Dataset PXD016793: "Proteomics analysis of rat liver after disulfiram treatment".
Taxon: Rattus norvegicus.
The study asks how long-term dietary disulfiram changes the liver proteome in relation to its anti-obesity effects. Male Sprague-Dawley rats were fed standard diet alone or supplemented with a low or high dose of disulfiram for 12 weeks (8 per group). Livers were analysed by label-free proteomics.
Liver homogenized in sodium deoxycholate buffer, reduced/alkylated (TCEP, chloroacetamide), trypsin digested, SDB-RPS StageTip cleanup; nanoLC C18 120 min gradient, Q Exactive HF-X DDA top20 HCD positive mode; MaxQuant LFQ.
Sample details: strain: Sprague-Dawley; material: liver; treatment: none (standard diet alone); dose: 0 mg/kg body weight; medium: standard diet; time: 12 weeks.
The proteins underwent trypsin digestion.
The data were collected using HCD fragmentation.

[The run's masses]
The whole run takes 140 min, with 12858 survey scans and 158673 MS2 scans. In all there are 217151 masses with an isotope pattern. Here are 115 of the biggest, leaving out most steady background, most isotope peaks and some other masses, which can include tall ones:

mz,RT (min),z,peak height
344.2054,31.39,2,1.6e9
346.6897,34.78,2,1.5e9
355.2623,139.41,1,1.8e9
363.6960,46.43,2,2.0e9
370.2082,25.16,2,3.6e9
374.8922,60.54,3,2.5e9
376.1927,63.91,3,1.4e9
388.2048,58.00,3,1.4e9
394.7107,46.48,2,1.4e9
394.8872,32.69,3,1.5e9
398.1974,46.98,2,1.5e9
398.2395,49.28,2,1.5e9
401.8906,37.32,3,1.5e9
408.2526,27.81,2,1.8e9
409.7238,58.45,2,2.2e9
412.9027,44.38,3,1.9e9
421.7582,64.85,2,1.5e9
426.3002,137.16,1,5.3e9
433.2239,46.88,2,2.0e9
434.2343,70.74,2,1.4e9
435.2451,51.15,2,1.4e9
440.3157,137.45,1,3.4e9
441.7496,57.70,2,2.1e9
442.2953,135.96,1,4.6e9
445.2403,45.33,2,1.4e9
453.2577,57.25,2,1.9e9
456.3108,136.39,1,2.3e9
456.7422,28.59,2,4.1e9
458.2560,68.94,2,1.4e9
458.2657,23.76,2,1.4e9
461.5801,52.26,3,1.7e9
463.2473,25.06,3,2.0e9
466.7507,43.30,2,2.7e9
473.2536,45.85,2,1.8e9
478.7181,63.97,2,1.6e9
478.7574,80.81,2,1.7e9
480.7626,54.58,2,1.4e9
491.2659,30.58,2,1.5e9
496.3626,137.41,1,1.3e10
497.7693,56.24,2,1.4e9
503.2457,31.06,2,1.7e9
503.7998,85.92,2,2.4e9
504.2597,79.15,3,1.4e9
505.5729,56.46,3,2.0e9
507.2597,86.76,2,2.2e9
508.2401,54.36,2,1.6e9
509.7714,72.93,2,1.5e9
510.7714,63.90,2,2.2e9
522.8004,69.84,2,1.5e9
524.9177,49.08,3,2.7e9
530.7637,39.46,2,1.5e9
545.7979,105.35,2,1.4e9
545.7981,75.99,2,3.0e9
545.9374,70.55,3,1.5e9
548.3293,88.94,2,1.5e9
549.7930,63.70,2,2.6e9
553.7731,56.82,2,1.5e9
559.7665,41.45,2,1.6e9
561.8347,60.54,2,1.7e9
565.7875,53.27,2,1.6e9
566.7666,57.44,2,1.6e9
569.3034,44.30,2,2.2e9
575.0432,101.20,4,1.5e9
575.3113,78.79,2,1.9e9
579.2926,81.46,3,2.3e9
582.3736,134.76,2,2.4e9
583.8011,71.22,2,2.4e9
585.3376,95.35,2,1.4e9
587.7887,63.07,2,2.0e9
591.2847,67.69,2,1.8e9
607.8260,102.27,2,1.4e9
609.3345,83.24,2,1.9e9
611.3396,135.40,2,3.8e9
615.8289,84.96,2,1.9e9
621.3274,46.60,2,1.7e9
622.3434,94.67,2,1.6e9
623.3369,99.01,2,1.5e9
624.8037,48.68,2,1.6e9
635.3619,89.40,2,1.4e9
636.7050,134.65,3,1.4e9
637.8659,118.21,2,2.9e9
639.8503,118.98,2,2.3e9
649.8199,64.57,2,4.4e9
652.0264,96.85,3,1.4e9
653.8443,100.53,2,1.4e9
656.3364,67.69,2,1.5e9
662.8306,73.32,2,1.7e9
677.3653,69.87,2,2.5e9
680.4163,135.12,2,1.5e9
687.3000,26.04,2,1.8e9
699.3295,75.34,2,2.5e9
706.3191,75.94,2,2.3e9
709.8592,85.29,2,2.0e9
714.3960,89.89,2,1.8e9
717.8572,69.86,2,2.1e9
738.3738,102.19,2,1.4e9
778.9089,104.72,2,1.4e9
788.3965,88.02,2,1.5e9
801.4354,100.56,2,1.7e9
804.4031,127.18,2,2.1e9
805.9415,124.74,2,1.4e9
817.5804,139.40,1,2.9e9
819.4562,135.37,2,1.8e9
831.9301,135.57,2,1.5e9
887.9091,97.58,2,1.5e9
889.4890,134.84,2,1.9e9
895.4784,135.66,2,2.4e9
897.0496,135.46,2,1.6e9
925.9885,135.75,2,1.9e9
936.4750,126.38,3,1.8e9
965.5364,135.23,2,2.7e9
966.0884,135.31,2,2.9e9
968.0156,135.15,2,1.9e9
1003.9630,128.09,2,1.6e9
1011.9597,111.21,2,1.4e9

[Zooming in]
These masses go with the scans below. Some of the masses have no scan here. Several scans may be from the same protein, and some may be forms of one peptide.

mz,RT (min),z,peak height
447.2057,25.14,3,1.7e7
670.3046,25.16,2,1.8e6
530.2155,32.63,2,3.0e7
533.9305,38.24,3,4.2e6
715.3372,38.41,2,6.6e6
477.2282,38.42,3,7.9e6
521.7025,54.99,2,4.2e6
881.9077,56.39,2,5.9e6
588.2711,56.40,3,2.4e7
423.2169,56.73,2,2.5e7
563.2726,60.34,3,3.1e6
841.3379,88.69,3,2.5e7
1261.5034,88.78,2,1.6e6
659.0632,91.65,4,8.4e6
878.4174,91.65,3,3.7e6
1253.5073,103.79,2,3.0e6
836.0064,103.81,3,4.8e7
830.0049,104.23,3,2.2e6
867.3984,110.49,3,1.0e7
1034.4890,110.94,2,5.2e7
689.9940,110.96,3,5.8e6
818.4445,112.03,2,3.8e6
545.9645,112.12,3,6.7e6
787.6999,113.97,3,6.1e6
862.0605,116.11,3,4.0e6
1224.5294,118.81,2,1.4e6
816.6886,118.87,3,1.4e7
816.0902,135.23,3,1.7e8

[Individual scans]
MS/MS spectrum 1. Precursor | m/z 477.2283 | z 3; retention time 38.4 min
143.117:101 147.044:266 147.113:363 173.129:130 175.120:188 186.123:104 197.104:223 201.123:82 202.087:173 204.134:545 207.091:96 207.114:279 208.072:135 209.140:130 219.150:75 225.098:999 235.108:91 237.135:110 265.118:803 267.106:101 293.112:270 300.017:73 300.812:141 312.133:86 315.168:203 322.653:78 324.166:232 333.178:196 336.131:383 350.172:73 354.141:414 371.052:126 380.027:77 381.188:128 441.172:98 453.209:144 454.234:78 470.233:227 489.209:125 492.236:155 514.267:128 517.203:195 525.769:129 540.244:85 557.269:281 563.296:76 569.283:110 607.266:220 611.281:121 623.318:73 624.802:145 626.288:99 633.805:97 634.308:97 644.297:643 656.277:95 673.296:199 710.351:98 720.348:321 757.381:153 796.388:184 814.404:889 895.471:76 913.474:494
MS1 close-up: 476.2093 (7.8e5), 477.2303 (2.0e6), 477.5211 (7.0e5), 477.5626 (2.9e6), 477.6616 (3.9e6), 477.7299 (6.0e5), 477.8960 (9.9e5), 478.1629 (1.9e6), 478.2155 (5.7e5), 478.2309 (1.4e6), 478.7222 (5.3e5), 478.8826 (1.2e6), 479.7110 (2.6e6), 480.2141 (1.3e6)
Fragment matches: 147.11 y1 | 173.13 internal-IS-CO | 186.12 y2-H2O | 197.10 internal-SH-CO | 201.12 internal-IS | 204.13 y2 | 209.14 internal-HV-CO | 225.10 internal-SH | 237.14 internal-HV | 265.12 a2 | 293.11 b2 | 312.13 internal-SSH | 315.17 y3-H2O | 322.65 y6++ | 324.17 internal-SHV | 333.18 y3 | 336.13 internal-ESH-H2O | 354.14 internal-ESH | 381.19 internal-SHVG | 441.17 internal-SSHE | 453.21 y4-NH3 | 470.23 y4 | 489.21 a4 | 517.20 b4 | 525.77 y10++ | 540.24 y5-NH3 | 557.27 y5 | 569.28 y11++ | 624.80 y12-H2O++ | 626.29 y6-H2O | 633.81 y12++ | 634.31 y12++ iso1 | 644.30 y6 | 673.30 b6 | 757.38 y7 | 796.39 y8-H2O | 814.40 y8 | 895.47 y9-H2O | 913.47 y9
Interpretation: YESHVGISSHEGK
Match probability: 0.99
Close rivals: none
Protein: 1,4-alpha-glucan-branching enzyme (Gbe1, A6K4X8)

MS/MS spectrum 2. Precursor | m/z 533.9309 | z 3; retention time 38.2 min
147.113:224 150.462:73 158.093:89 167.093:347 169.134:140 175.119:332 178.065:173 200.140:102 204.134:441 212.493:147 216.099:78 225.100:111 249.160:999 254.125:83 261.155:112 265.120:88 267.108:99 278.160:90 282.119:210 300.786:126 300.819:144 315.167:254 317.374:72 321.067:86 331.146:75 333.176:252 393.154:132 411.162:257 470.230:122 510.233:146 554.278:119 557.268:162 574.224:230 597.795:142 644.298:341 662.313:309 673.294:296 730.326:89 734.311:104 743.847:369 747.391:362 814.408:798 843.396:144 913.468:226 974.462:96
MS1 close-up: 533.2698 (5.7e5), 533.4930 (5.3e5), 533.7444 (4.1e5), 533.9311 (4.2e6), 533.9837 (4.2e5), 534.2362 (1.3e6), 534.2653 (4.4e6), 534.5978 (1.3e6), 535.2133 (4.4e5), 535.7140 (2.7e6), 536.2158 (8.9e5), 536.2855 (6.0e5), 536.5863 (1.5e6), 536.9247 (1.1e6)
Compared with scan 1, this peptide measures about 170.11 Da heavier. Shared peaks include that scan's y1, y2, y3, y4, y5, y6, y8 and y9. Shifted by that mass: that scan's b6 to 843.40 (b7 here).
Fragment matches: 147.11 y1 | 167.09 y3++ | 204.13 y2 | 225.10 internal-SH | 249.16 a2 | 254.13 internal-SH[+57.0215]-CO | 267.11 internal-HE | 282.12 internal-SH[+57.0215] | 315.17 y3-H2O | 333.18 y3 | 393.15 internal-ESH[+57.0215]-H2O | 411.16 internal-ESH[+57.0215] | 470.23 y4 | 510.23 internal-ESH[+57.0215]V | 554.28 y10++ | 557.27 y5 | 574.22 internal-YESH[+57.0215] | 597.80 y11++ | 644.30 y6 | 662.31 y12++ | 743.85 y13++ | 814.41 y8 | 843.40 b7 | 913.47 y9
Interpretation: IYESH[+57.0215]VGISSHEGK
Match probability: 0.90
Close rivals: none
Protein: 1,4-alpha-glucan-branching enzyme (Gbe1, A6K4X8)

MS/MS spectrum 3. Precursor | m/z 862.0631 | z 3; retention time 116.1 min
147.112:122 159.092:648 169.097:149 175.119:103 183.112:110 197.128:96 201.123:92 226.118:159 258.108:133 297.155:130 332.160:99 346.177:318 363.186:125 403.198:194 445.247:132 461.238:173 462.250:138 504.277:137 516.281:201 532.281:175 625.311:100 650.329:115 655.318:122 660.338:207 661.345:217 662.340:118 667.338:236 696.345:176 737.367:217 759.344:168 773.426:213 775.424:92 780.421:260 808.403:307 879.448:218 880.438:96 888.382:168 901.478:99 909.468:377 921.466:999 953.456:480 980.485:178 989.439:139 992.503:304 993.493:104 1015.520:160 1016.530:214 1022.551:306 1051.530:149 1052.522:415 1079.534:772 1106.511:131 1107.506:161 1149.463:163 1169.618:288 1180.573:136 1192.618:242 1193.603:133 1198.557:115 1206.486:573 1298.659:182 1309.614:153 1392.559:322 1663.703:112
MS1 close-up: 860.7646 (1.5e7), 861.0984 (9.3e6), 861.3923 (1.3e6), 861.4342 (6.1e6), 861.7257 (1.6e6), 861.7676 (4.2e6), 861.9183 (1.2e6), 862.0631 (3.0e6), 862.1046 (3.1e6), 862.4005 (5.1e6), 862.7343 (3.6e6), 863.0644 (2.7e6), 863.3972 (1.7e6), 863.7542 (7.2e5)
Fragment matches: 147.11 y1 | 159.09 imm(W) | 297.16 internal-APQ | 363.19 y3 | 461.24 y8++ | 462.25 y4 | 625.31 y5 | 759.34 b6 | 888.38 b7 | 921.47 y8 | 989.44 b8 | 992.50 y9 | 1079.53 y10 | 1149.46 b9 | 1192.62 y11 | 1206.49 b10 | 1392.56 b11 | 1663.70 b14
Interpretation: DMNRLEETC[+57.0215]GWLSAPQAYVSEK
Match probability: 0.99
Close rivals: none
Protein: 1,4-alpha-glucan-branching enzyme (Gbe1, A6K4X8)

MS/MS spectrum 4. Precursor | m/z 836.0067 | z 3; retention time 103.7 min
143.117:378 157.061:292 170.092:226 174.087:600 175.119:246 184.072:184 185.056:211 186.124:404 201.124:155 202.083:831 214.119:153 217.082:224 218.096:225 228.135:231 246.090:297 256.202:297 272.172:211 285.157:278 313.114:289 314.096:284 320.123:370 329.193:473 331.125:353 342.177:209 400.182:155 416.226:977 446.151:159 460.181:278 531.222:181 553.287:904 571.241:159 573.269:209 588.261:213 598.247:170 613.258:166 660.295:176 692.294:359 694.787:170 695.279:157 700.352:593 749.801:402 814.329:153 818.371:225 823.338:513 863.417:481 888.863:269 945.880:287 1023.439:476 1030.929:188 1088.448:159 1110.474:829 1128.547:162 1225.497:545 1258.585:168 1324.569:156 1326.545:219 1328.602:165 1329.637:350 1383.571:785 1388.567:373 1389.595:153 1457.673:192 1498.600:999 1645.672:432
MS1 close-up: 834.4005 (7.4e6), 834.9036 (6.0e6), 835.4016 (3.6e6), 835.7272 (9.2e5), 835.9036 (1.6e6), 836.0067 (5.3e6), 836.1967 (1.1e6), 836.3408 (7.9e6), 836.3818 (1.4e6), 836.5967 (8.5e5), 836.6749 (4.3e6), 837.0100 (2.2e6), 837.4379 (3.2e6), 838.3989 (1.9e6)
Fragment matches: 174.09 a2 | 175.12 y1 | 184.07 b2-H2O | 185.06 b2-NH3 | 202.08 b2 | 217.08 internal-SE | 218.10 internal-NM-CO | 228.14 internal-LN | 246.09 internal-NM | 272.17 y2 | 285.16 internal-GLN | 313.11 b3-H2O | 314.10 b3-NH3 | 320.12 internal-FDG | 329.19 y3 | 331.13 b3 | 400.18 internal-DGLN | 416.23 y4 | 446.15 b4 | 553.29 y5 | 598.25 b6-H2O | 613.26 y10++ | 692.29 y12++ | 700.35 y6 | 749.80 y13++ | 814.33 y14-H2O++ | 823.34 y14++ | 863.42 y7 | 888.86 y15++ | 945.88 y16++ | 1023.44 y8 | 1030.93 y18++ | 1088.45 y19++ | 1110.47 y9 | 1225.50 y10 | 1326.55 y11 | 1383.57 y12 | 1498.60 y13 | 1645.67 y14
Interpretation: NSEDGLNMFDGTDSC[+57.0215]YFHSGPR
Match probability: 0.99
Close rivals: none
Protein: 1,4-alpha-glucan-branching enzyme (Gbe1, A6K4X8)

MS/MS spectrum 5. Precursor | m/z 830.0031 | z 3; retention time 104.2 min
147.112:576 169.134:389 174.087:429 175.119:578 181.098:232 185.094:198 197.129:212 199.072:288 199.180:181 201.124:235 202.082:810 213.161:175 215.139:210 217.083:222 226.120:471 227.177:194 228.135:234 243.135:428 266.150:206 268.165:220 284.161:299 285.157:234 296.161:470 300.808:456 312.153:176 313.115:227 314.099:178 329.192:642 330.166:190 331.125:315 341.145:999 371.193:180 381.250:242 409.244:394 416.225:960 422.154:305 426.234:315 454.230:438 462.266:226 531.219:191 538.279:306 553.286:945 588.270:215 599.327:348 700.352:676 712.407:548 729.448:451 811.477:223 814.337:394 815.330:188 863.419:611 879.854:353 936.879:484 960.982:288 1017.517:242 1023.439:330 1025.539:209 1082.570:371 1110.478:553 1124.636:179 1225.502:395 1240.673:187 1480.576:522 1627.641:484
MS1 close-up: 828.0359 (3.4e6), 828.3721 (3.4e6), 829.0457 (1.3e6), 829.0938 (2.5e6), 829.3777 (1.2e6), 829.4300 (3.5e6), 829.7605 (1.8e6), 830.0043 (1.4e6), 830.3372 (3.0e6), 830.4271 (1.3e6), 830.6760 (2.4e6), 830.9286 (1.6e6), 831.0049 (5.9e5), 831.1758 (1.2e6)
Against scan 4, the neutral mass is about 18.01 Da lighter. The peaks in common include that scan's y3, y4, y5, y6, y7, y8, y9 and y10. Moved by the same mass, divided by the ion's charge: that scan's y13 to 1480.58, y14 to 1627.64, y14++ to 814.34, y15++ to 879.85, y16++ to 936.88.
Fragment matches: 174.09 a2 | 175.12 y1 | 199.07 internal-SE-H2O | 202.08 b2 | 217.08 internal-SE | 228.14 internal-LN | 285.16 internal-GLN | 313.12 b3-H2O | 314.10 b3-NH3 | 329.19 y3 | 331.13 b3 | 416.23 y4 | 553.29 y5 | 700.35 y6 | 814.34 y14++ | 863.42 y7 | 879.85 y15++ | 936.88 y16++ | 1023.44 y8 | 1110.48 y9 | 1225.50 y10 | 1480.58 y13 | 1627.64 y14
Interpretation: NSEDGLNMFD[-18.0106]GTDSC[+57.0215]YFHSGPR
Match probability: 0.55
Close rivals: NSEDGLNMFDGT[-18.0106]DSC[+57.0215]YFHSGPR, probability 0.30; NSEDGLNMFDGTD[-18.0106]SC[+57.0215]YFHSGPR, probability 0.05
Protein: 1,4-alpha-glucan-branching enzyme (Gbe1, A6K4X8)

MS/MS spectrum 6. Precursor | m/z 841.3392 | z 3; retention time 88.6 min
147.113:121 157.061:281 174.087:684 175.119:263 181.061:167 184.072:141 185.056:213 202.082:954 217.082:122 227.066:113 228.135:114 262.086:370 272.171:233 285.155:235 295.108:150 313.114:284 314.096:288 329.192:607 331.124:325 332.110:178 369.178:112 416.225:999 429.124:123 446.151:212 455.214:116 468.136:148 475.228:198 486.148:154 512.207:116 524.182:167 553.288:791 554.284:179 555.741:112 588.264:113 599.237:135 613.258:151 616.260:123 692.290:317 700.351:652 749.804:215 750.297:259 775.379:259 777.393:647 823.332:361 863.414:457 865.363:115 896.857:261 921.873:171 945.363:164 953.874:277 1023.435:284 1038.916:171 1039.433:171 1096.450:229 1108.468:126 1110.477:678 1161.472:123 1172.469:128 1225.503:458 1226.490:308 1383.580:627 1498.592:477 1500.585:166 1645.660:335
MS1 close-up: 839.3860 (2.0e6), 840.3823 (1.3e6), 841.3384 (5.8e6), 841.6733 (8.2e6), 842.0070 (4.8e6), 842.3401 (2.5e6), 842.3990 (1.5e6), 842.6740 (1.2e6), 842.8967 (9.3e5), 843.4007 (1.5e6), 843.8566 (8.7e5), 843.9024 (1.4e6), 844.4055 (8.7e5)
Relative to scan 4, the neutral mass is about 16.00 Da heavier. The peaks in common include scan 4's y10, y10++, y12, y12++, y13, y13++, y14 and y14++. Moved by the same mass, divided by the ion's charge: that scan's y15++ to 896.86, y16++ to 953.87, y18++ to 1038.92, y19++ to 1096.45.
Fragment matches: 174.09 a2 | 175.12 y1 | 184.07 b2-H2O | 185.06 b2-NH3 | 202.08 b2 | 217.08 internal-SE | 228.14 internal-LN | 262.09 internal-NM[+15.9949] | 272.17 y2 | 285.16 internal-GLN | 295.11 internal-M[+15.9949]F | 313.11 b3-H2O | 314.10 b3-NH3 | 329.19 y3 | 331.12 b3 | 332.11 internal-SED | 416.23 y4 | 429.12 b4-NH3 | 446.15 b4 | 486.15 b5-NH3 | 524.18 internal-NM[+15.9949]FD | 553.29 y5 | 555.74 y9++ | 588.26 a6 | 599.24 b6-NH3 | 613.26 y10++ | 616.26 b6 | 692.29 y12++ | 700.35 y6 | 749.80 y13++ | 823.33 y14++ | 863.41 y7 | 896.86 y15++ | 921.87 y16-CH4SO++ | 945.36 y16-NH3++ | 953.87 y16++ | 1023.44 y8 | 1038.92 y18++ | 1096.45 y19++ | 1110.48 y9 | 1225.50 y10 | 1383.58 y12 | 1498.59 y13 | 1645.66 y14
Interpretation: NSEDGLNM[+15.9949]FDGTDSC[+57.0215]YFHSGPR
Match probability: 0.99
Close rivals: none
Protein: 1,4-alpha-glucan-branching enzyme (Gbe1, A6K4X8)

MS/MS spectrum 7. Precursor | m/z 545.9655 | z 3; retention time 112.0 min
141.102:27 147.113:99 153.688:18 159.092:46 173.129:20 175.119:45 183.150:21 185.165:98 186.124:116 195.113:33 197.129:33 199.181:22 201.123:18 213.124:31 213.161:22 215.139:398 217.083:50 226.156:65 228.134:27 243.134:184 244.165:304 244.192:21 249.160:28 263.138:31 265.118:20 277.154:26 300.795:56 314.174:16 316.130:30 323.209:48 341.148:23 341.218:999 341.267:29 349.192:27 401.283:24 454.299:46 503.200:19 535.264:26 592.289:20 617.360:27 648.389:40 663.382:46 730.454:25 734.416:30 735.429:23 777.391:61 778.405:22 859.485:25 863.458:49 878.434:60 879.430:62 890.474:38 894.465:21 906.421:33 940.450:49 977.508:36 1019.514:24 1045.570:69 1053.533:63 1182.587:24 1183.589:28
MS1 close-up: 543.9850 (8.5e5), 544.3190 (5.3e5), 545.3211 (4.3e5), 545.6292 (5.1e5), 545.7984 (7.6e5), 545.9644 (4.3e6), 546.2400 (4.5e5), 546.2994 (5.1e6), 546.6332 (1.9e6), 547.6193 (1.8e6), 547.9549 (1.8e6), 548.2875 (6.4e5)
Fragment matches: 147.11 y1 | 159.09 imm(W) | 186.12 internal-GK | 195.11 internal-PP | 215.14 a2 | 226.16 y2-H2O | 243.13 b2 | 244.17 y2 | 249.16 internal-LY-CO | 277.15 internal-LY | 316.13 internal-WE | 323.21 y3-H2O | 341.22 y3 | 454.30 y4 | 535.26 internal-YGKW | 617.36 y5 | 730.45 y6 | 777.39 b6 | 859.49 y7 | 878.43 a7 | 879.43 a7 iso1 | 906.42 b7 | 1019.51 b8 | 1045.57 y8 | 1182.59 b9 | 1183.59 b9 iso1
Interpretation: LEYGKWELYIPPK
Match probability: 0.99
Close rivals: none
Protein: 1,4-alpha-glucan-branching enzyme (Gbe1, A6K4X8)

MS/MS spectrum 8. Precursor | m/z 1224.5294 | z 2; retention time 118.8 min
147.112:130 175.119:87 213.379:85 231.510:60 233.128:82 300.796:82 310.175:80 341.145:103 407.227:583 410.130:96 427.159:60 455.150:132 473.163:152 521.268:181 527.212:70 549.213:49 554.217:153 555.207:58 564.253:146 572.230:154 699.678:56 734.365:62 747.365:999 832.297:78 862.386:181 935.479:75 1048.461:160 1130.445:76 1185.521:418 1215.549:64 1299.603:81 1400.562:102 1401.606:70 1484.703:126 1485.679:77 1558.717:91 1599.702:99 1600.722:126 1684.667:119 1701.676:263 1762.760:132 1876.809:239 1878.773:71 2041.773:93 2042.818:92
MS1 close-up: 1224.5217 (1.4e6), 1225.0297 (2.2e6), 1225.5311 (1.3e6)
Fragment matches: 147.11 y1 | 310.18 y2 | 341.15 internal-PEN | 407.23 y3 | 455.15 b4-H2O | 473.16 b4 | 521.27 y4 | 554.22 b5-H2O | 555.21 b5-NH3 | 572.23 b5 | 747.37 y6 | 832.30 b7-NH3 | 862.39 y7 | 1048.46 y8 | 1185.52 y9 | 1215.55 p-H2O++ | 1400.56 b11 | 1484.70 y11 | 1599.70 y12 | 1684.67 b13-NH3 | 1701.68 b13 | 1762.76 y13 | 1876.81 y14
Interpretation: EN[+0.9840]NNVNYDWIHWDPENPYK
Match probability: 0.45
Close rivals: ENN[+0.9840]NVNYDWIHWDPENPYK, probability 0.35; ENNN[+0.9840]VNYDWIHWDPENPYK, probability 0.15
Protein: 1,4-alpha-glucan-branching enzyme (Gbe1, A6K4X8)

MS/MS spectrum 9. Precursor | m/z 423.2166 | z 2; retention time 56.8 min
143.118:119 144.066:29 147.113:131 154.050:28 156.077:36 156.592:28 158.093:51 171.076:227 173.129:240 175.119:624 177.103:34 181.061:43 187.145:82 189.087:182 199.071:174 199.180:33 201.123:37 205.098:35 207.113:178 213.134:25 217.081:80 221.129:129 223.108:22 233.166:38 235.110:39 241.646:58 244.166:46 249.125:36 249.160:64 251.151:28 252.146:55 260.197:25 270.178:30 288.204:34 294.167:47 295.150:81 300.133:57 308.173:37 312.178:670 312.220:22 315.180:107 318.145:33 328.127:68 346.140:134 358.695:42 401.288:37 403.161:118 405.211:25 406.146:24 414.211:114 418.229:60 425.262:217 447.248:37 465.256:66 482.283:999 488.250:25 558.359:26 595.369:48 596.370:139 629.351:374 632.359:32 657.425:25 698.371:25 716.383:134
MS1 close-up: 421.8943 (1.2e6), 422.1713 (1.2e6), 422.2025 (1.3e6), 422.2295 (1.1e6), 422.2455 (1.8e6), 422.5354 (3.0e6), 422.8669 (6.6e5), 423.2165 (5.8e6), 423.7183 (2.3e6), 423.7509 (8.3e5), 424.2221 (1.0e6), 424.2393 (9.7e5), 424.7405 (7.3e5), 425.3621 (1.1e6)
Fragment matches: 158.09 y1-NH3 | 175.12 y1 | 177.10 internal-FG-CO | 189.09 a2 | 199.07 b2-H2O | 205.10 internal-FG | 207.11 internal-SF-CO | 217.08 b2 | 235.11 internal-SF | 241.65 y4++ | 251.15 internal-IH | 294.17 y2-H2O | 295.15 y2-NH3 | 308.17 internal-GIH | 312.18 y2 | 315.18 y5++ | 346.14 b3-H2O | 358.70 y6++ | 403.16 b4-H2O | 405.21 internal-SFGI | 414.21 p-H2O++ | 425.26 y3 | 465.26 y4-NH3 | 482.28 y4 | 629.35 y5 | 698.37 y6-H2O | 716.38 y6
Interpretation: ESFGIHR
Match probability: 0.99
Close rivals: none
Protein: 1,4-alpha-glucan-branching enzyme (Gbe1, A6K4X8)

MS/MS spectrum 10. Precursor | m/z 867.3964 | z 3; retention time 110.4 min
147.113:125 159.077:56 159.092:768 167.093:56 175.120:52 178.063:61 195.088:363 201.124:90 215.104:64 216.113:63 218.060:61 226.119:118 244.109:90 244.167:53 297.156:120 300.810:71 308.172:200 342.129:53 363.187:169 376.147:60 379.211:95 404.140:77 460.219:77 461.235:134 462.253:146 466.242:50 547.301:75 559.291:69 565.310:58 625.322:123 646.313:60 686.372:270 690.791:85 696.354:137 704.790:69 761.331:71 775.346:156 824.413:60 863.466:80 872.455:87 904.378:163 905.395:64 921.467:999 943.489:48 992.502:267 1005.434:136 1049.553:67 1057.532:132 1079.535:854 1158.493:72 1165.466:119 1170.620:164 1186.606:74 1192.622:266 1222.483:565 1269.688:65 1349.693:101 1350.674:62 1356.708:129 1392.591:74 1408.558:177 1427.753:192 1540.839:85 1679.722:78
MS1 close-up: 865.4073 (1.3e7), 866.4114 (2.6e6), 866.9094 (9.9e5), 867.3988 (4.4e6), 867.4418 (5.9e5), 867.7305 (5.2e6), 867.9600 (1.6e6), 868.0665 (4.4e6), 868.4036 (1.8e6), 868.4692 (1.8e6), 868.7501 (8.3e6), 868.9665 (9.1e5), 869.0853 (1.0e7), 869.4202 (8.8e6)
Relative to scan 3, the neutral mass is about 16.00 Da heavier. Shared peaks include that scan's y3, y4, y5, y8, y8++, y9, y10 and y11. Shifted by that mass: that scan's b6 to 775.35, b7 to 904.38, b8 to 1005.43, b9 to 1165.47, b10 to 1222.48.
Fragment matches: 147.11 y1 | 159.08 internal-SA | 159.09 imm(W) | 201.12 internal-LS | 216.11 internal-GW-CO | 218.06 internal-C[+57.0215]G | 226.12 internal-PQ | 244.11 internal-GW | 297.16 internal-APQ | 363.19 y3 | 404.14 internal-C[+57.0215]GW | 460.22 internal-PQAY | 461.24 y8++ | 462.25 y4 | 625.32 y5 | 696.35 y6 | 704.79 b11++ | 761.33 b12++ | 775.35 b6 | 824.41 y7 | 904.38 b7 | 921.47 y8 | 992.50 y9 | 1005.43 b8 | 1079.54 y10 | 1165.47 b9 | 1192.62 y11 | 1222.48 b10 | 1408.56 b11 | 1679.72 b14
Interpretation: DM[+15.9949]NRLEETC[+57.0215]GWLSAPQAYVSEK
Match probability: 0.99
Close rivals: none
Protein: 1,4-alpha-glucan-branching enzyme (Gbe1, A6K4X8)
Likely also present: GHIASVLNAWPEDVVK, charge 2, m/z 867.96; its peaks: 195.09 b2 | 308.17 b3 | 379.21 b4 | 466.24 b5 | 565.31 b6 | 686.37 y6 | 863.47 b9 | 872.46 y7 | 943.49 y8 | 1049.55 b10 | 1057.53 y9 | 1170.62 y10 | 1269.69 y11 | 1356.71 y12 | 1427.75 y13 | 1540.84 y14

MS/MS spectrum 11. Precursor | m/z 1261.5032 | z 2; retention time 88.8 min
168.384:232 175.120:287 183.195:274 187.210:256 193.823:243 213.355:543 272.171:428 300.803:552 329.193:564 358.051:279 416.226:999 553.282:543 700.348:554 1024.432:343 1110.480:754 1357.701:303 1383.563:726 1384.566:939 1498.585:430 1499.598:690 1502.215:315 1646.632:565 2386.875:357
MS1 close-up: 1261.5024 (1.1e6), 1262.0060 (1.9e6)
Same neutral mass as scan 6, in a different charge state and at about the same time. Shared peaks include that scan's y2, y3, y4, y5, y6, y9, y12 and y13.
Fragment matches: 175.12 y1 | 272.17 y2 | 329.19 y3 | 416.23 y4 | 553.28 y5 | 700.35 y6 | 1110.48 y9 | 1383.56 y12 | 1384.57 y12 iso1 | 1498.59 y13 | 1499.60 y13 iso1
Interpretation: NSEDGLNM[+15.9949]FDGTDSC[+57.0215]YFHSGPR
Match probability: 0.90
Close rivals: none
Protein: 1,4-alpha-glucan-branching enzyme (Gbe1, A6K4X8)

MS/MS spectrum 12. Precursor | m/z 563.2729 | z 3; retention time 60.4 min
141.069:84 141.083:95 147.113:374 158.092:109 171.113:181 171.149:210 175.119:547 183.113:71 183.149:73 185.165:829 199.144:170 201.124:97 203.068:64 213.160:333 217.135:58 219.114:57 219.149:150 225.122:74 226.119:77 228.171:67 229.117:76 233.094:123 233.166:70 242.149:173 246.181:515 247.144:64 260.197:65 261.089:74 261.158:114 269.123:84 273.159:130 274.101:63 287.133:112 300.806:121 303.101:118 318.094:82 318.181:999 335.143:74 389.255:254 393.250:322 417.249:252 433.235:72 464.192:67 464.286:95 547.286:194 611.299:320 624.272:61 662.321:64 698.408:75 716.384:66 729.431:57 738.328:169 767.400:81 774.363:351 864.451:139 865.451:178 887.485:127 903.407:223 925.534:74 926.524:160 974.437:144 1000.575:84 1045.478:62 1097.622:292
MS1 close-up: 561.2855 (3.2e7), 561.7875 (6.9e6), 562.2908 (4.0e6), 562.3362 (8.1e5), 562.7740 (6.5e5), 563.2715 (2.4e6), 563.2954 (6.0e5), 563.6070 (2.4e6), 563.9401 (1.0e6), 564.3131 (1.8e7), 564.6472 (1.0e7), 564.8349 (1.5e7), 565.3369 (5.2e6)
Fragment matches: 158.09 y1-NH3 | 175.12 y1 | 185.17 a2 | 213.16 b2 | 274.10 internal-SDA | 318.09 internal-DSD | 611.30 y5 | 624.27 y11++ | 738.33 y13++ | 774.36 y6 | 903.41 y7 | 974.44 y8 | 1045.48 y9
Interpretation: IVLDSDAAEYGGH[+57.0215]QR
Match probability: 0.70
Close rivals: none
Protein: 1,4-alpha-glucan-branching enzyme (Gbe1, A6K4X8), if the peptide is right

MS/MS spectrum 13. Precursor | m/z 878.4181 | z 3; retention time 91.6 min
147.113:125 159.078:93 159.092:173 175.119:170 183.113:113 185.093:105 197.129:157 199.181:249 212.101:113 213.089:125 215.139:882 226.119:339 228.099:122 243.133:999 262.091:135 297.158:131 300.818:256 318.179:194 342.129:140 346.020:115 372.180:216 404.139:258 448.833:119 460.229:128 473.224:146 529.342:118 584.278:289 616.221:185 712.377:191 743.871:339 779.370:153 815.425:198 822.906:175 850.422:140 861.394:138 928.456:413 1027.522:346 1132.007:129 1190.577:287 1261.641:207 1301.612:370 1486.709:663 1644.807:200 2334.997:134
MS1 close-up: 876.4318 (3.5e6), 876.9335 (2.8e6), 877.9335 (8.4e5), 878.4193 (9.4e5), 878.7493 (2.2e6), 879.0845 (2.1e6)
Fragment matches: 147.11 y1 | 159.08 internal-SA | 159.09 imm(W) | 215.14 a2 | 226.12 internal-PQ | 243.13 b2 | 297.16 internal-APQ | 318.18 y3 | 372.18 b3 | 404.14 internal-C[+57.0215]GW | 473.22 b4 | 584.28 y5 | 712.38 y6 | 743.87 y13++ | 822.91 y15++ | 928.46 y8 | 1027.52 y9 | 1190.58 y10 | 1261.64 y11 | 1486.71 y13 | 1644.81 y15
Interpretation: LEETC[+57.0215]GWLSAPQAYVSEKHEGNK
Match probability: 0.99
Close rivals: none
Protein: 1,4-alpha-glucan-branching enzyme (Gbe1, A6K4X8)

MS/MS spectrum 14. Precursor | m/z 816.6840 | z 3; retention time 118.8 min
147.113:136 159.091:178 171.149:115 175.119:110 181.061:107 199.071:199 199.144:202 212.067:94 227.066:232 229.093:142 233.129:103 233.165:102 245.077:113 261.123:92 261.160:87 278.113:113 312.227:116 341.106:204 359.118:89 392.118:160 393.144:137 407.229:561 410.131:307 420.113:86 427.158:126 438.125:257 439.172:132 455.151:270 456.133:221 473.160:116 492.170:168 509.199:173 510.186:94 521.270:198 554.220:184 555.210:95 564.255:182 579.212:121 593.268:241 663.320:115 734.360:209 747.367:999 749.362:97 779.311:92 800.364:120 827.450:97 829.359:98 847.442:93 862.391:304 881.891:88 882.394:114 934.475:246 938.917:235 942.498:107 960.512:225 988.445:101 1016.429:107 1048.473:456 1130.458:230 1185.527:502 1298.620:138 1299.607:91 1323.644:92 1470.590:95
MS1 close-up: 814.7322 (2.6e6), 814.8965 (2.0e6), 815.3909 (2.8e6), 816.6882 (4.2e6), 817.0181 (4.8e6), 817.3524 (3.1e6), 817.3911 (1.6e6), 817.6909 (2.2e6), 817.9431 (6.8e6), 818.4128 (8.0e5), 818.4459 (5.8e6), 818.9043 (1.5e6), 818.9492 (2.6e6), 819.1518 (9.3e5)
Fragment matches: 147.11 y1 | 159.09 imm(W) | 227.07 b2-H2O | 229.09 internal-NN | 233.13 internal-PY-CO | 245.08 b2 | 261.12 internal-PY | 278.11 internal-NY | 341.11 b3-H2O | 359.12 b3 | 407.23 y3 | 439.17 internal-HWD | 455.15 b4-H2O | 456.13 b4-NH3 | 473.16 b4 | 521.27 y4 | 554.22 b5-H2O | 593.27 y9++ | 747.37 y6 | 800.36 y12++ | 862.39 y7 | 881.89 y13++ | 882.39 y13++ iso1 | 938.92 y14++ | 988.45 y15++ | 1048.47 y8 | 1185.53 y9 | 1298.62 y10
Interpretation: EN[+0.9840]NNVNYDWIHWDPENPYK
Match probability: 0.85
Close rivals: none
Protein: 1,4-alpha-glucan-branching enzyme (Gbe1, A6K4X8)

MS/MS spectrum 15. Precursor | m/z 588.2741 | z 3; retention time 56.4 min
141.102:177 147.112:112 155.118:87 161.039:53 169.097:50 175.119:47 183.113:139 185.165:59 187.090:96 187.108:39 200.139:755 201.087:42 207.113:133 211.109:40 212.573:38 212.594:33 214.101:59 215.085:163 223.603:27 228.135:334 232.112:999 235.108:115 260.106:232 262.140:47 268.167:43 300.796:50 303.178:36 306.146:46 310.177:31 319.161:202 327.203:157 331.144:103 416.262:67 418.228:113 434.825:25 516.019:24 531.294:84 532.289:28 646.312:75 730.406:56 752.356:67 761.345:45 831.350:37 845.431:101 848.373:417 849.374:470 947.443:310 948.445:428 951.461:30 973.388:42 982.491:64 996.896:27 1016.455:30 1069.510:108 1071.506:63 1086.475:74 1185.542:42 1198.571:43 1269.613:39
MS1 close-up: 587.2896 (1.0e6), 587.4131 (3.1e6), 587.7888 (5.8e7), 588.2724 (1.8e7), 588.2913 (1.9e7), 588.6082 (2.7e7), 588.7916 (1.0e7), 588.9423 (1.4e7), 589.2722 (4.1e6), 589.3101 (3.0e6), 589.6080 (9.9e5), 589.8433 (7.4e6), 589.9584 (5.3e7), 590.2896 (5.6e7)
Fragment matches: 147.11 y1 | 232.11 a2 | 260.11 b2 | 262.14 y2 | 306.15 internal-AYA | 319.16 y3 | 331.14 b3 | 418.23 y4 | 730.41 y7 | 752.36 y14++ | 845.43 y8 | 982.49 y9 | 1069.51 y10 | 1198.57 y11 | 1269.61 y12
Interpretation: C[+57.0215]VAYAESHDQALVGDK
Match probability: 0.99
Close rivals: none
Protein: 1,4-alpha-glucan-branching enzyme (Gbe1, A6K4X8)

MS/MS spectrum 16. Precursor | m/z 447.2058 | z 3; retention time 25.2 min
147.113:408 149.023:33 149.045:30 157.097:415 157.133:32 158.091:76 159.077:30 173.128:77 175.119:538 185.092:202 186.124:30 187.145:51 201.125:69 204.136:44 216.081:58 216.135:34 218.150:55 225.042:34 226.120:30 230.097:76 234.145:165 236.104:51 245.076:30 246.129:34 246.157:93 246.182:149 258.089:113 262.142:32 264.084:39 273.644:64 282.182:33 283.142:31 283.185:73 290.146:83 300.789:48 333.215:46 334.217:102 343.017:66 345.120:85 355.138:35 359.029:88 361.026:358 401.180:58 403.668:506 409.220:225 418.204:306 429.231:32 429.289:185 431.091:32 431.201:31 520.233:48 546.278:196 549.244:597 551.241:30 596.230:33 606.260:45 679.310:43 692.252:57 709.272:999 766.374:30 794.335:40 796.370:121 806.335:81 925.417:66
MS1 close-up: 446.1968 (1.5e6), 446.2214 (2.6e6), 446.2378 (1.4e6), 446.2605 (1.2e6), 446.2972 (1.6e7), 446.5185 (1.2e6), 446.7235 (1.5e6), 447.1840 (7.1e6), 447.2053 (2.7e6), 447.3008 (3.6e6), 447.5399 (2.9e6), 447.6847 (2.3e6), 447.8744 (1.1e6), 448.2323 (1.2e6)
Fragment matches: 158.09 y1-NH3 | 175.12 y1 | 186.12 b2 | 246.16 y2 | 273.64 y4++ | 283.14 b3-H2O | 409.22 y3 | 520.23 y8++ | 546.28 y4 | 606.26 y10++ | 794.34 b7 | 796.37 y6 | 925.42 y7
Interpretation: KGN[+0.9840]NESYHYAR
Match probability: 0.90
Close rivals: KGNN[+0.9840]ESYHYAR, probability 0.10
Protein: 1,4-alpha-glucan-branching enzyme (Gbe1, A6K4X8)

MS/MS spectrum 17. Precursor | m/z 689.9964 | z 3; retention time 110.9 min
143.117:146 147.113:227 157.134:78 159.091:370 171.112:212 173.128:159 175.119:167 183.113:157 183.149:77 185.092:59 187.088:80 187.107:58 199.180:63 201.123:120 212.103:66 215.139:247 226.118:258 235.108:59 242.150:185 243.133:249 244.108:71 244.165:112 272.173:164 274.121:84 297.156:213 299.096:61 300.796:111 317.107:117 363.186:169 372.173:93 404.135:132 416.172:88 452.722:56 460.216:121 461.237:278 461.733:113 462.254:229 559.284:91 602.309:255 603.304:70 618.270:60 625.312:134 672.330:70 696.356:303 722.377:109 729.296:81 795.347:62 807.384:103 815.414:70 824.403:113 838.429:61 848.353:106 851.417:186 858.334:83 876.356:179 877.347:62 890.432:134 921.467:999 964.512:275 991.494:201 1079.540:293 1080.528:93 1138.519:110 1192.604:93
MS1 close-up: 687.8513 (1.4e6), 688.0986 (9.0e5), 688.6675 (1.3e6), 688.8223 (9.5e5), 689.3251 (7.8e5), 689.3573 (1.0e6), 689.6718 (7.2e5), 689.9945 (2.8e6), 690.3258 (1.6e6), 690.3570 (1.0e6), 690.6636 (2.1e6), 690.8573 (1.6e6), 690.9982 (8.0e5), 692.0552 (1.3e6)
Relative to scan 3, this peptide measures about 516.20 Da lighter. The peaks in common include scan 3's y1, y3, y4, y5, y8, y8++, y10 and y11. Moved by the same mass: scan 3's b7 to 372.17 (b3 here), b11 to 876.36 (b7 here).
Fragment matches: 147.11 y1 | 159.09 imm(W) | 173.13 internal-LS-CO | 183.11 internal-LS-H2O | 187.11 internal-VS | 201.12 internal-LS | 215.14 a2 | 226.12 internal-PQ | 235.11 internal-AY | 243.13 b2 | 244.11 internal-GW | 297.16 internal-APQ | 363.19 y3 | 372.17 b3 | 404.14 internal-C[+57.0215]GW | 452.72 y8-NH3++ | 460.22 internal-PQAY | 461.24 y8++ | 462.25 y4 | 559.28 internal-PQAYV | 625.31 y5 | 696.36 y6 | 807.38 y7-NH3 | 824.40 y7 | 848.35 a7 | 858.33 b7-H2O | 876.36 b7 | 921.47 y8 | 1079.54 y10 | 1192.60 y11
Interpretation: LEETC[+57.0215]GWLSAPQAYVSEK
Match probability: 0.99
Close rivals: none
Protein: 1,4-alpha-glucan-branching enzyme (Gbe1, A6K4X8)

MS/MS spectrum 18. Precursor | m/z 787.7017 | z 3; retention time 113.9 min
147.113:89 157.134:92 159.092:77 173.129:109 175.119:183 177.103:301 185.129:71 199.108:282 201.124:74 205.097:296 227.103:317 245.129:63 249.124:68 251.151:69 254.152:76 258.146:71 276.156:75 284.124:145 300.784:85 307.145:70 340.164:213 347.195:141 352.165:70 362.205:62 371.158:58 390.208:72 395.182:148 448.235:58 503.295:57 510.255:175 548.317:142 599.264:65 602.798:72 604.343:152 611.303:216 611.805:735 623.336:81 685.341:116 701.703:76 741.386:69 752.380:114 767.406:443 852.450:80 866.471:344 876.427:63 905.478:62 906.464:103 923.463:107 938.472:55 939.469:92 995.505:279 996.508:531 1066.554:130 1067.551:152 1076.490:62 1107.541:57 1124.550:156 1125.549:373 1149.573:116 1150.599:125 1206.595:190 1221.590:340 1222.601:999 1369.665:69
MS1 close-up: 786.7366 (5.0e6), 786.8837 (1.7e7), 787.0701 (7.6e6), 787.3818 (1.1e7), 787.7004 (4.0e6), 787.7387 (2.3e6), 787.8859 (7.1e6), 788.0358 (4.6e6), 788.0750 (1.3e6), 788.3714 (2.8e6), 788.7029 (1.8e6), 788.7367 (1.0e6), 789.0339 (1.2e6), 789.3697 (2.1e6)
Fragment matches: 159.09 imm(W) | 175.12 y1 | 249.12 a2 | 390.21 y3 | 503.30 y4 | 604.34 y5 | 767.41 y6 | 866.47 y7
Interpretation: EFKDEDWNM[+15.9949]GNIVYTLTNR
Match probability: 0.90
Close rivals: none
Protein: 1,4-alpha-glucan-branching enzyme (Gbe1, A6K4X8)
Likely also present: FGFPEGSVELYAEK, charge 2, m/z 786.88; its peaks: 147.11 y1 | 205.10 b2 | 276.16 y2 | 347.20 y3 | 352.17 b3 | 510.26 y4 | 623.34 y5 | 752.38 y6 | 995.51 y9 | 1124.55 y10

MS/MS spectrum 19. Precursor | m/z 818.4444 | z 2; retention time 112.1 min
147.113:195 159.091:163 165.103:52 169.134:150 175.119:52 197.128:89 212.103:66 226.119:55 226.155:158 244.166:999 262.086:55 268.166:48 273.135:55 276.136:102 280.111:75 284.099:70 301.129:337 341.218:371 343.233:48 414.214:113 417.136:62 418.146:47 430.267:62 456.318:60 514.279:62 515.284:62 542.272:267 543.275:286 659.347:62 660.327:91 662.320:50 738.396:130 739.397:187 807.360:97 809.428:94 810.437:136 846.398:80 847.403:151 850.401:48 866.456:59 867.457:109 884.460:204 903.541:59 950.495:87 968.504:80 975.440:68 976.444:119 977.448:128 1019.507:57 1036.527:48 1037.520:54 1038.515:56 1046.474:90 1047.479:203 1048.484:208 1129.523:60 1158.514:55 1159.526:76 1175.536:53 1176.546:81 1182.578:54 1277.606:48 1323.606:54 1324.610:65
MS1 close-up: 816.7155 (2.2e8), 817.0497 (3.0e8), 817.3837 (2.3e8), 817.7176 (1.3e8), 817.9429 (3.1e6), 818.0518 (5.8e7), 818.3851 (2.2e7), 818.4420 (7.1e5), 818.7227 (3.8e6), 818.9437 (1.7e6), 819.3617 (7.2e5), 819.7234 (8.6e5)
The same neutral mass as scan 7, in a different charge state and at about the same time. Shared peaks include that scan's b9, y1, y2 and y3.
Fragment matches: 147.11 y1 | 159.09 imm(W) | 226.16 y2-H2O | 244.17 y2 | 341.22 y3 | 514.28 y8-H2O++ | 809.43 p-H2O++ | 1182.58 b9
Interpretation: LEYGKWELYIPPK
Match probability: 0.90
Close rivals: none
Protein: 1,4-alpha-glucan-branching enzyme (Gbe1, A6K4X8)

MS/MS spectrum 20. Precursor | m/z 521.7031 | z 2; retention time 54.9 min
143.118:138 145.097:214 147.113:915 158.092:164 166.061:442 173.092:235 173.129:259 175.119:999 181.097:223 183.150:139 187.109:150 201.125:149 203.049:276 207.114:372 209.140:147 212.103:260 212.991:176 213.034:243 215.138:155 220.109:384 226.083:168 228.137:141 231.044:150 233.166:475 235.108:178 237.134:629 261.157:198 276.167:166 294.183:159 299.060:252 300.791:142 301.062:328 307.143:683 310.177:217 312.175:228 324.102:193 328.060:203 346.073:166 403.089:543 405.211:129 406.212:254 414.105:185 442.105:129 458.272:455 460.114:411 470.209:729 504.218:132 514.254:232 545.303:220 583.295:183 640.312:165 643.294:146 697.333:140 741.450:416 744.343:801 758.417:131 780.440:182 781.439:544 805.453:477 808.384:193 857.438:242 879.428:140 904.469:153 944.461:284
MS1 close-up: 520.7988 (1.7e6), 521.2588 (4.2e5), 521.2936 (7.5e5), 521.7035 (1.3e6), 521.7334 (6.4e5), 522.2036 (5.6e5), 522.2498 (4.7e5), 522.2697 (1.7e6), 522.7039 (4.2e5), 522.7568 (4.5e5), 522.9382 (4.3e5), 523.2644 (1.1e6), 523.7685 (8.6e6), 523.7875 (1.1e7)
Fragment matches: 147.11 y1 | 203.05 a2 | 213.03 b2-H2O | 231.04 b2 | 307.14 y2 | 328.06 b3-H2O | 346.07 b3 | 403.09 b4 | 442.11 b5-H2O | 460.11 b5 | 470.21 y3 | 583.30 y4 | 640.31 y5 | 697.33 y6
Interpretation: C[+39.9949]SDGGIYC[+57.0215]K
Match probability: 0.75
Close rivals: none
Protein: 1,4-alpha-glucan-branching enzyme (Gbe1, A6K4X8), if the peptide is right

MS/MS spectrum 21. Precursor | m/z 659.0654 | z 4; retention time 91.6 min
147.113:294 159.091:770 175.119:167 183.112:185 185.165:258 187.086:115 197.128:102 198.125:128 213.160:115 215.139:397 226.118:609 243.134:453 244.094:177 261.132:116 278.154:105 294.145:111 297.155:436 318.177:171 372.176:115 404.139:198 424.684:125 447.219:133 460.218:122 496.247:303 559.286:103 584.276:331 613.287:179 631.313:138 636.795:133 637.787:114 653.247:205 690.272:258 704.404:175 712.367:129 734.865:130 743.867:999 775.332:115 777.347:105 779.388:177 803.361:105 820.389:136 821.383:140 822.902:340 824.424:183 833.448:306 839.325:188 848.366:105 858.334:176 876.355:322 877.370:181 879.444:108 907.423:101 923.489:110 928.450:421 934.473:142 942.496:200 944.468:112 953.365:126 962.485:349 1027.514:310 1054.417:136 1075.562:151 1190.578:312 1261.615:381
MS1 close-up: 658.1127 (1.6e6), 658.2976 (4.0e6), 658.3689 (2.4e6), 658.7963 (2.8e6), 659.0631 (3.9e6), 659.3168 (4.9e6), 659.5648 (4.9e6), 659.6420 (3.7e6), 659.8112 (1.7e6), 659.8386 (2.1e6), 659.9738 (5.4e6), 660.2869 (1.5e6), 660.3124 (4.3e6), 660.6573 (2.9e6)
The same neutral mass as scan 13, in a different charge state and at about the same time. The peaks in common include scan 13's y5, y6, y8, y9, y10, y11, y13++ and y15++.
Fragment matches: 147.11 y1 | 159.09 imm(W) | 198.13 internal-PQ-CO | 215.14 a2 | 226.12 internal-PQ | 243.13 b2 | 297.16 internal-APQ | 318.18 y3 | 372.18 b3 | 404.14 internal-C[+57.0215]GW | 447.22 y4 | 460.22 internal-PQAY | 496.25 y13+++ | 559.29 internal-PQAYV | 584.28 y5 | 631.31 y11++ | 690.27 b6 | 712.37 y6 | 734.87 y13-H2O++ | 743.87 y13++ | 779.39 y14++ | 822.90 y15++ | 848.37 a7 | 876.36 b7 | 879.44 y16++ | 928.45 y8 | 1027.51 y9 | 1190.58 y10 | 1261.62 y11
Interpretation: LEETC[+57.0215]GWLSAPQAYVSEKHEGNK
Match probability: 0.99
Close rivals: none
Protein: 1,4-alpha-glucan-branching enzyme (Gbe1, A6K4X8)
Likely also present: ENLEEEAIIMK, charge 2, m/z 659.83; its peaks: 244.09 b2 | 278.15 y2 | 704.40 y6 | 833.45 y7 | 962.49 y8 | 1075.56 y9

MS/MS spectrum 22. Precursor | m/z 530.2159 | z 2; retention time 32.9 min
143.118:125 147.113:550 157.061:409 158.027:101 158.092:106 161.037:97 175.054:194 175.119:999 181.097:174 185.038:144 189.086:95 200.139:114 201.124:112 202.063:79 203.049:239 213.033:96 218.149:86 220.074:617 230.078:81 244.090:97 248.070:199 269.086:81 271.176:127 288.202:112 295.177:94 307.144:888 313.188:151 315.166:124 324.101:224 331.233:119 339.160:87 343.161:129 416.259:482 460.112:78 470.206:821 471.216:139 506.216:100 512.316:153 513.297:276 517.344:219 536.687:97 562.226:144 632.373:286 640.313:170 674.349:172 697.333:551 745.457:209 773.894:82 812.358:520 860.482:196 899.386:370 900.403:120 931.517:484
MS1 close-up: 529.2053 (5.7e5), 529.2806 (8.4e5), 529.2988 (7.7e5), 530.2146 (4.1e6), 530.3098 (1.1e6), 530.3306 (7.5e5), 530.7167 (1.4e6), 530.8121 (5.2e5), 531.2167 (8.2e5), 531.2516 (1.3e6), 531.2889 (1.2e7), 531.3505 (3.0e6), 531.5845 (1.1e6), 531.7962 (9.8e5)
Fragment matches: 147.11 y1 | 220.07 a2 | 230.08 internal-DGG | 248.07 b2 | 307.14 y2 | 343.16 internal-DGGI | 470.21 y3 | 640.31 y5 | 697.33 y6 | 812.36 y7 | 899.39 y8
Interpretation: C[+57.0215]SDGGIYC[+57.0215]K
Match probability: 0.99
Close rivals: none
Protein: 1,4-alpha-glucan-branching enzyme (Gbe1, A6K4X8)
Likely also present: KADIDLTKR, charge 2, m/z 530.31; its peaks: 175.12 y1 | 200.14 b2 | 315.17 b3 | 517.34 y4 | 632.37 y5 | 745.46 y6 | 860.48 y7 | 931.52 y8

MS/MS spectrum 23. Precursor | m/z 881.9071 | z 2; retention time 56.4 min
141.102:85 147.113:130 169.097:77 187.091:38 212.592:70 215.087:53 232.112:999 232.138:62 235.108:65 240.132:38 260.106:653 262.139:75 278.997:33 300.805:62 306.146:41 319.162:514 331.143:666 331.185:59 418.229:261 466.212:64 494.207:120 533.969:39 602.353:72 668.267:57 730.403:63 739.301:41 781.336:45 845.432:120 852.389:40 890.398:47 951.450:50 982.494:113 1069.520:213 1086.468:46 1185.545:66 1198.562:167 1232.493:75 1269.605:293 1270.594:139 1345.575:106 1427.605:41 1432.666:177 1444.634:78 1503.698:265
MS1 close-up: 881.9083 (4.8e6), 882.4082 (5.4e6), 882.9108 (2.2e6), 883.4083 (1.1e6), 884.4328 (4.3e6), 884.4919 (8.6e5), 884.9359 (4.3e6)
Same neutral mass as scan 15, in a different charge state and at about the same time. Shared peaks include that scan's y3, y4, y7, y8, y9, y10, y11 and y12.
Fragment matches: 147.11 y1 | 232.11 a2 | 235.11 internal-AY | 260.11 b2 | 262.14 y2 | 306.15 internal-AYA | 319.16 y3 | 331.14 b3 | 418.23 y4 | 466.21 a4 | 494.21 b4 | 602.35 y6 | 730.40 y7 | 845.43 y8 | 982.49 y9 | 1069.52 y10 | 1198.56 y11 | 1232.49 b11 | 1269.61 y12 | 1345.58 b12 | 1427.61 b13-NH3 | 1432.67 y13 | 1444.63 b13 | 1503.70 y14
Interpretation: C[+57.0215]VAYAESHDQALVGDK
Match probability: 0.99
Close rivals: none
Protein: 1,4-alpha-glucan-branching enzyme (Gbe1, A6K4X8)

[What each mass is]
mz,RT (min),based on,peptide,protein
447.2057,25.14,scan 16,KGN[+0.9840]NESYHYAR (site uncertain),Gbe1
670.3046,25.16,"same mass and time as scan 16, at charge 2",KGN[+0.9840]NESYHYAR (site uncertain),Gbe1
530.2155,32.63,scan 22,C[+57.0215]SDGGIYC[+57.0215]K,Gbe1
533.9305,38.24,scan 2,IYESH[+57.0215]VGISSHEGK,Gbe1
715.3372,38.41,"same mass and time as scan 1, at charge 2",YESHVGISSHEGK,Gbe1
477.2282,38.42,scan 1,YESHVGISSHEGK,Gbe1
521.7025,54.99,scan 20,C[+39.9949]SDGGIYC[+57.0215]K (uncertain),"Gbe1, if the peptide is right"
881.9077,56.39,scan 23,C[+57.0215]VAYAESHDQALVGDK,Gbe1
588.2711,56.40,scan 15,C[+57.0215]VAYAESHDQALVGDK,Gbe1
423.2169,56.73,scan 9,ESFGIHR,Gbe1
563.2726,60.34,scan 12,IVLDSDAAEYGGH[+57.0215]QR (uncertain),"Gbe1, if the peptide is right"
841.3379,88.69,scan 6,NSEDGLNM[+15.9949]FDGTDSC[+57.0215]YFHSGPR,Gbe1
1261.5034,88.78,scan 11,NSEDGLNM[+15.9949]FDGTDSC[+57.0215]YFHSGPR,Gbe1
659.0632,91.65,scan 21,LEETC[+57.0215]GWLSAPQAYVSEKHEGNK,Gbe1
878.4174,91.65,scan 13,LEETC[+57.0215]GWLSAPQAYVSEKHEGNK,Gbe1
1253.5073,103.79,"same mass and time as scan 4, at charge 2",NSEDGLNMFDGTDSC[+57.0215]YFHSGPR,Gbe1
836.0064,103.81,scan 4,NSEDGLNMFDGTDSC[+57.0215]YFHSGPR,Gbe1
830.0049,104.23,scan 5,NSEDGLNMFD[-18.0106]GTDSC[+57.0215]YFHSGPR (site uncertain),Gbe1
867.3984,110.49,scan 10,DM[+15.9949]NRLEETC[+57.0215]GWLSAPQAYVSEK,Gbe1
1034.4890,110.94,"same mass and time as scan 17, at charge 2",LEETC[+57.0215]GWLSAPQAYVSEK,Gbe1
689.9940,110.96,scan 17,LEETC[+57.0215]GWLSAPQAYVSEK,Gbe1
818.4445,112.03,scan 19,LEYGKWELYIPPK,Gbe1
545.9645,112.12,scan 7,LEYGKWELYIPPK,Gbe1
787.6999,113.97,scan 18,EFKDEDWNM[+15.9949]GNIVYTLTNR,Gbe1
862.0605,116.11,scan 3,DMNRLEETC[+57.0215]GWLSAPQAYVSEK,Gbe1
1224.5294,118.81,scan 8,EN[+0.9840]NNVNYDWIHWDPENPYK (site uncertain),Gbe1
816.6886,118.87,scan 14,EN[+0.9840]NNVNYDWIHWDPENPYK,Gbe1
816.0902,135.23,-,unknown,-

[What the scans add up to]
- Scans 1, 2, 3, 4, 5, 6, 7, 8, 9, 10, 11, 13, 14, 15, 16, 17, 18, 19, 21, 22 and 23: 13 peptides of 1,4-alpha-glucan-branching enzyme (Gbe1, A6K4X8). These scans cover residues 74-89, 117-129, 167-185, 199-212, 295-316, 449-467, 473-488, 554-564 and 586-612 of its 702 residues. Scans 12 and 20 may belong here too.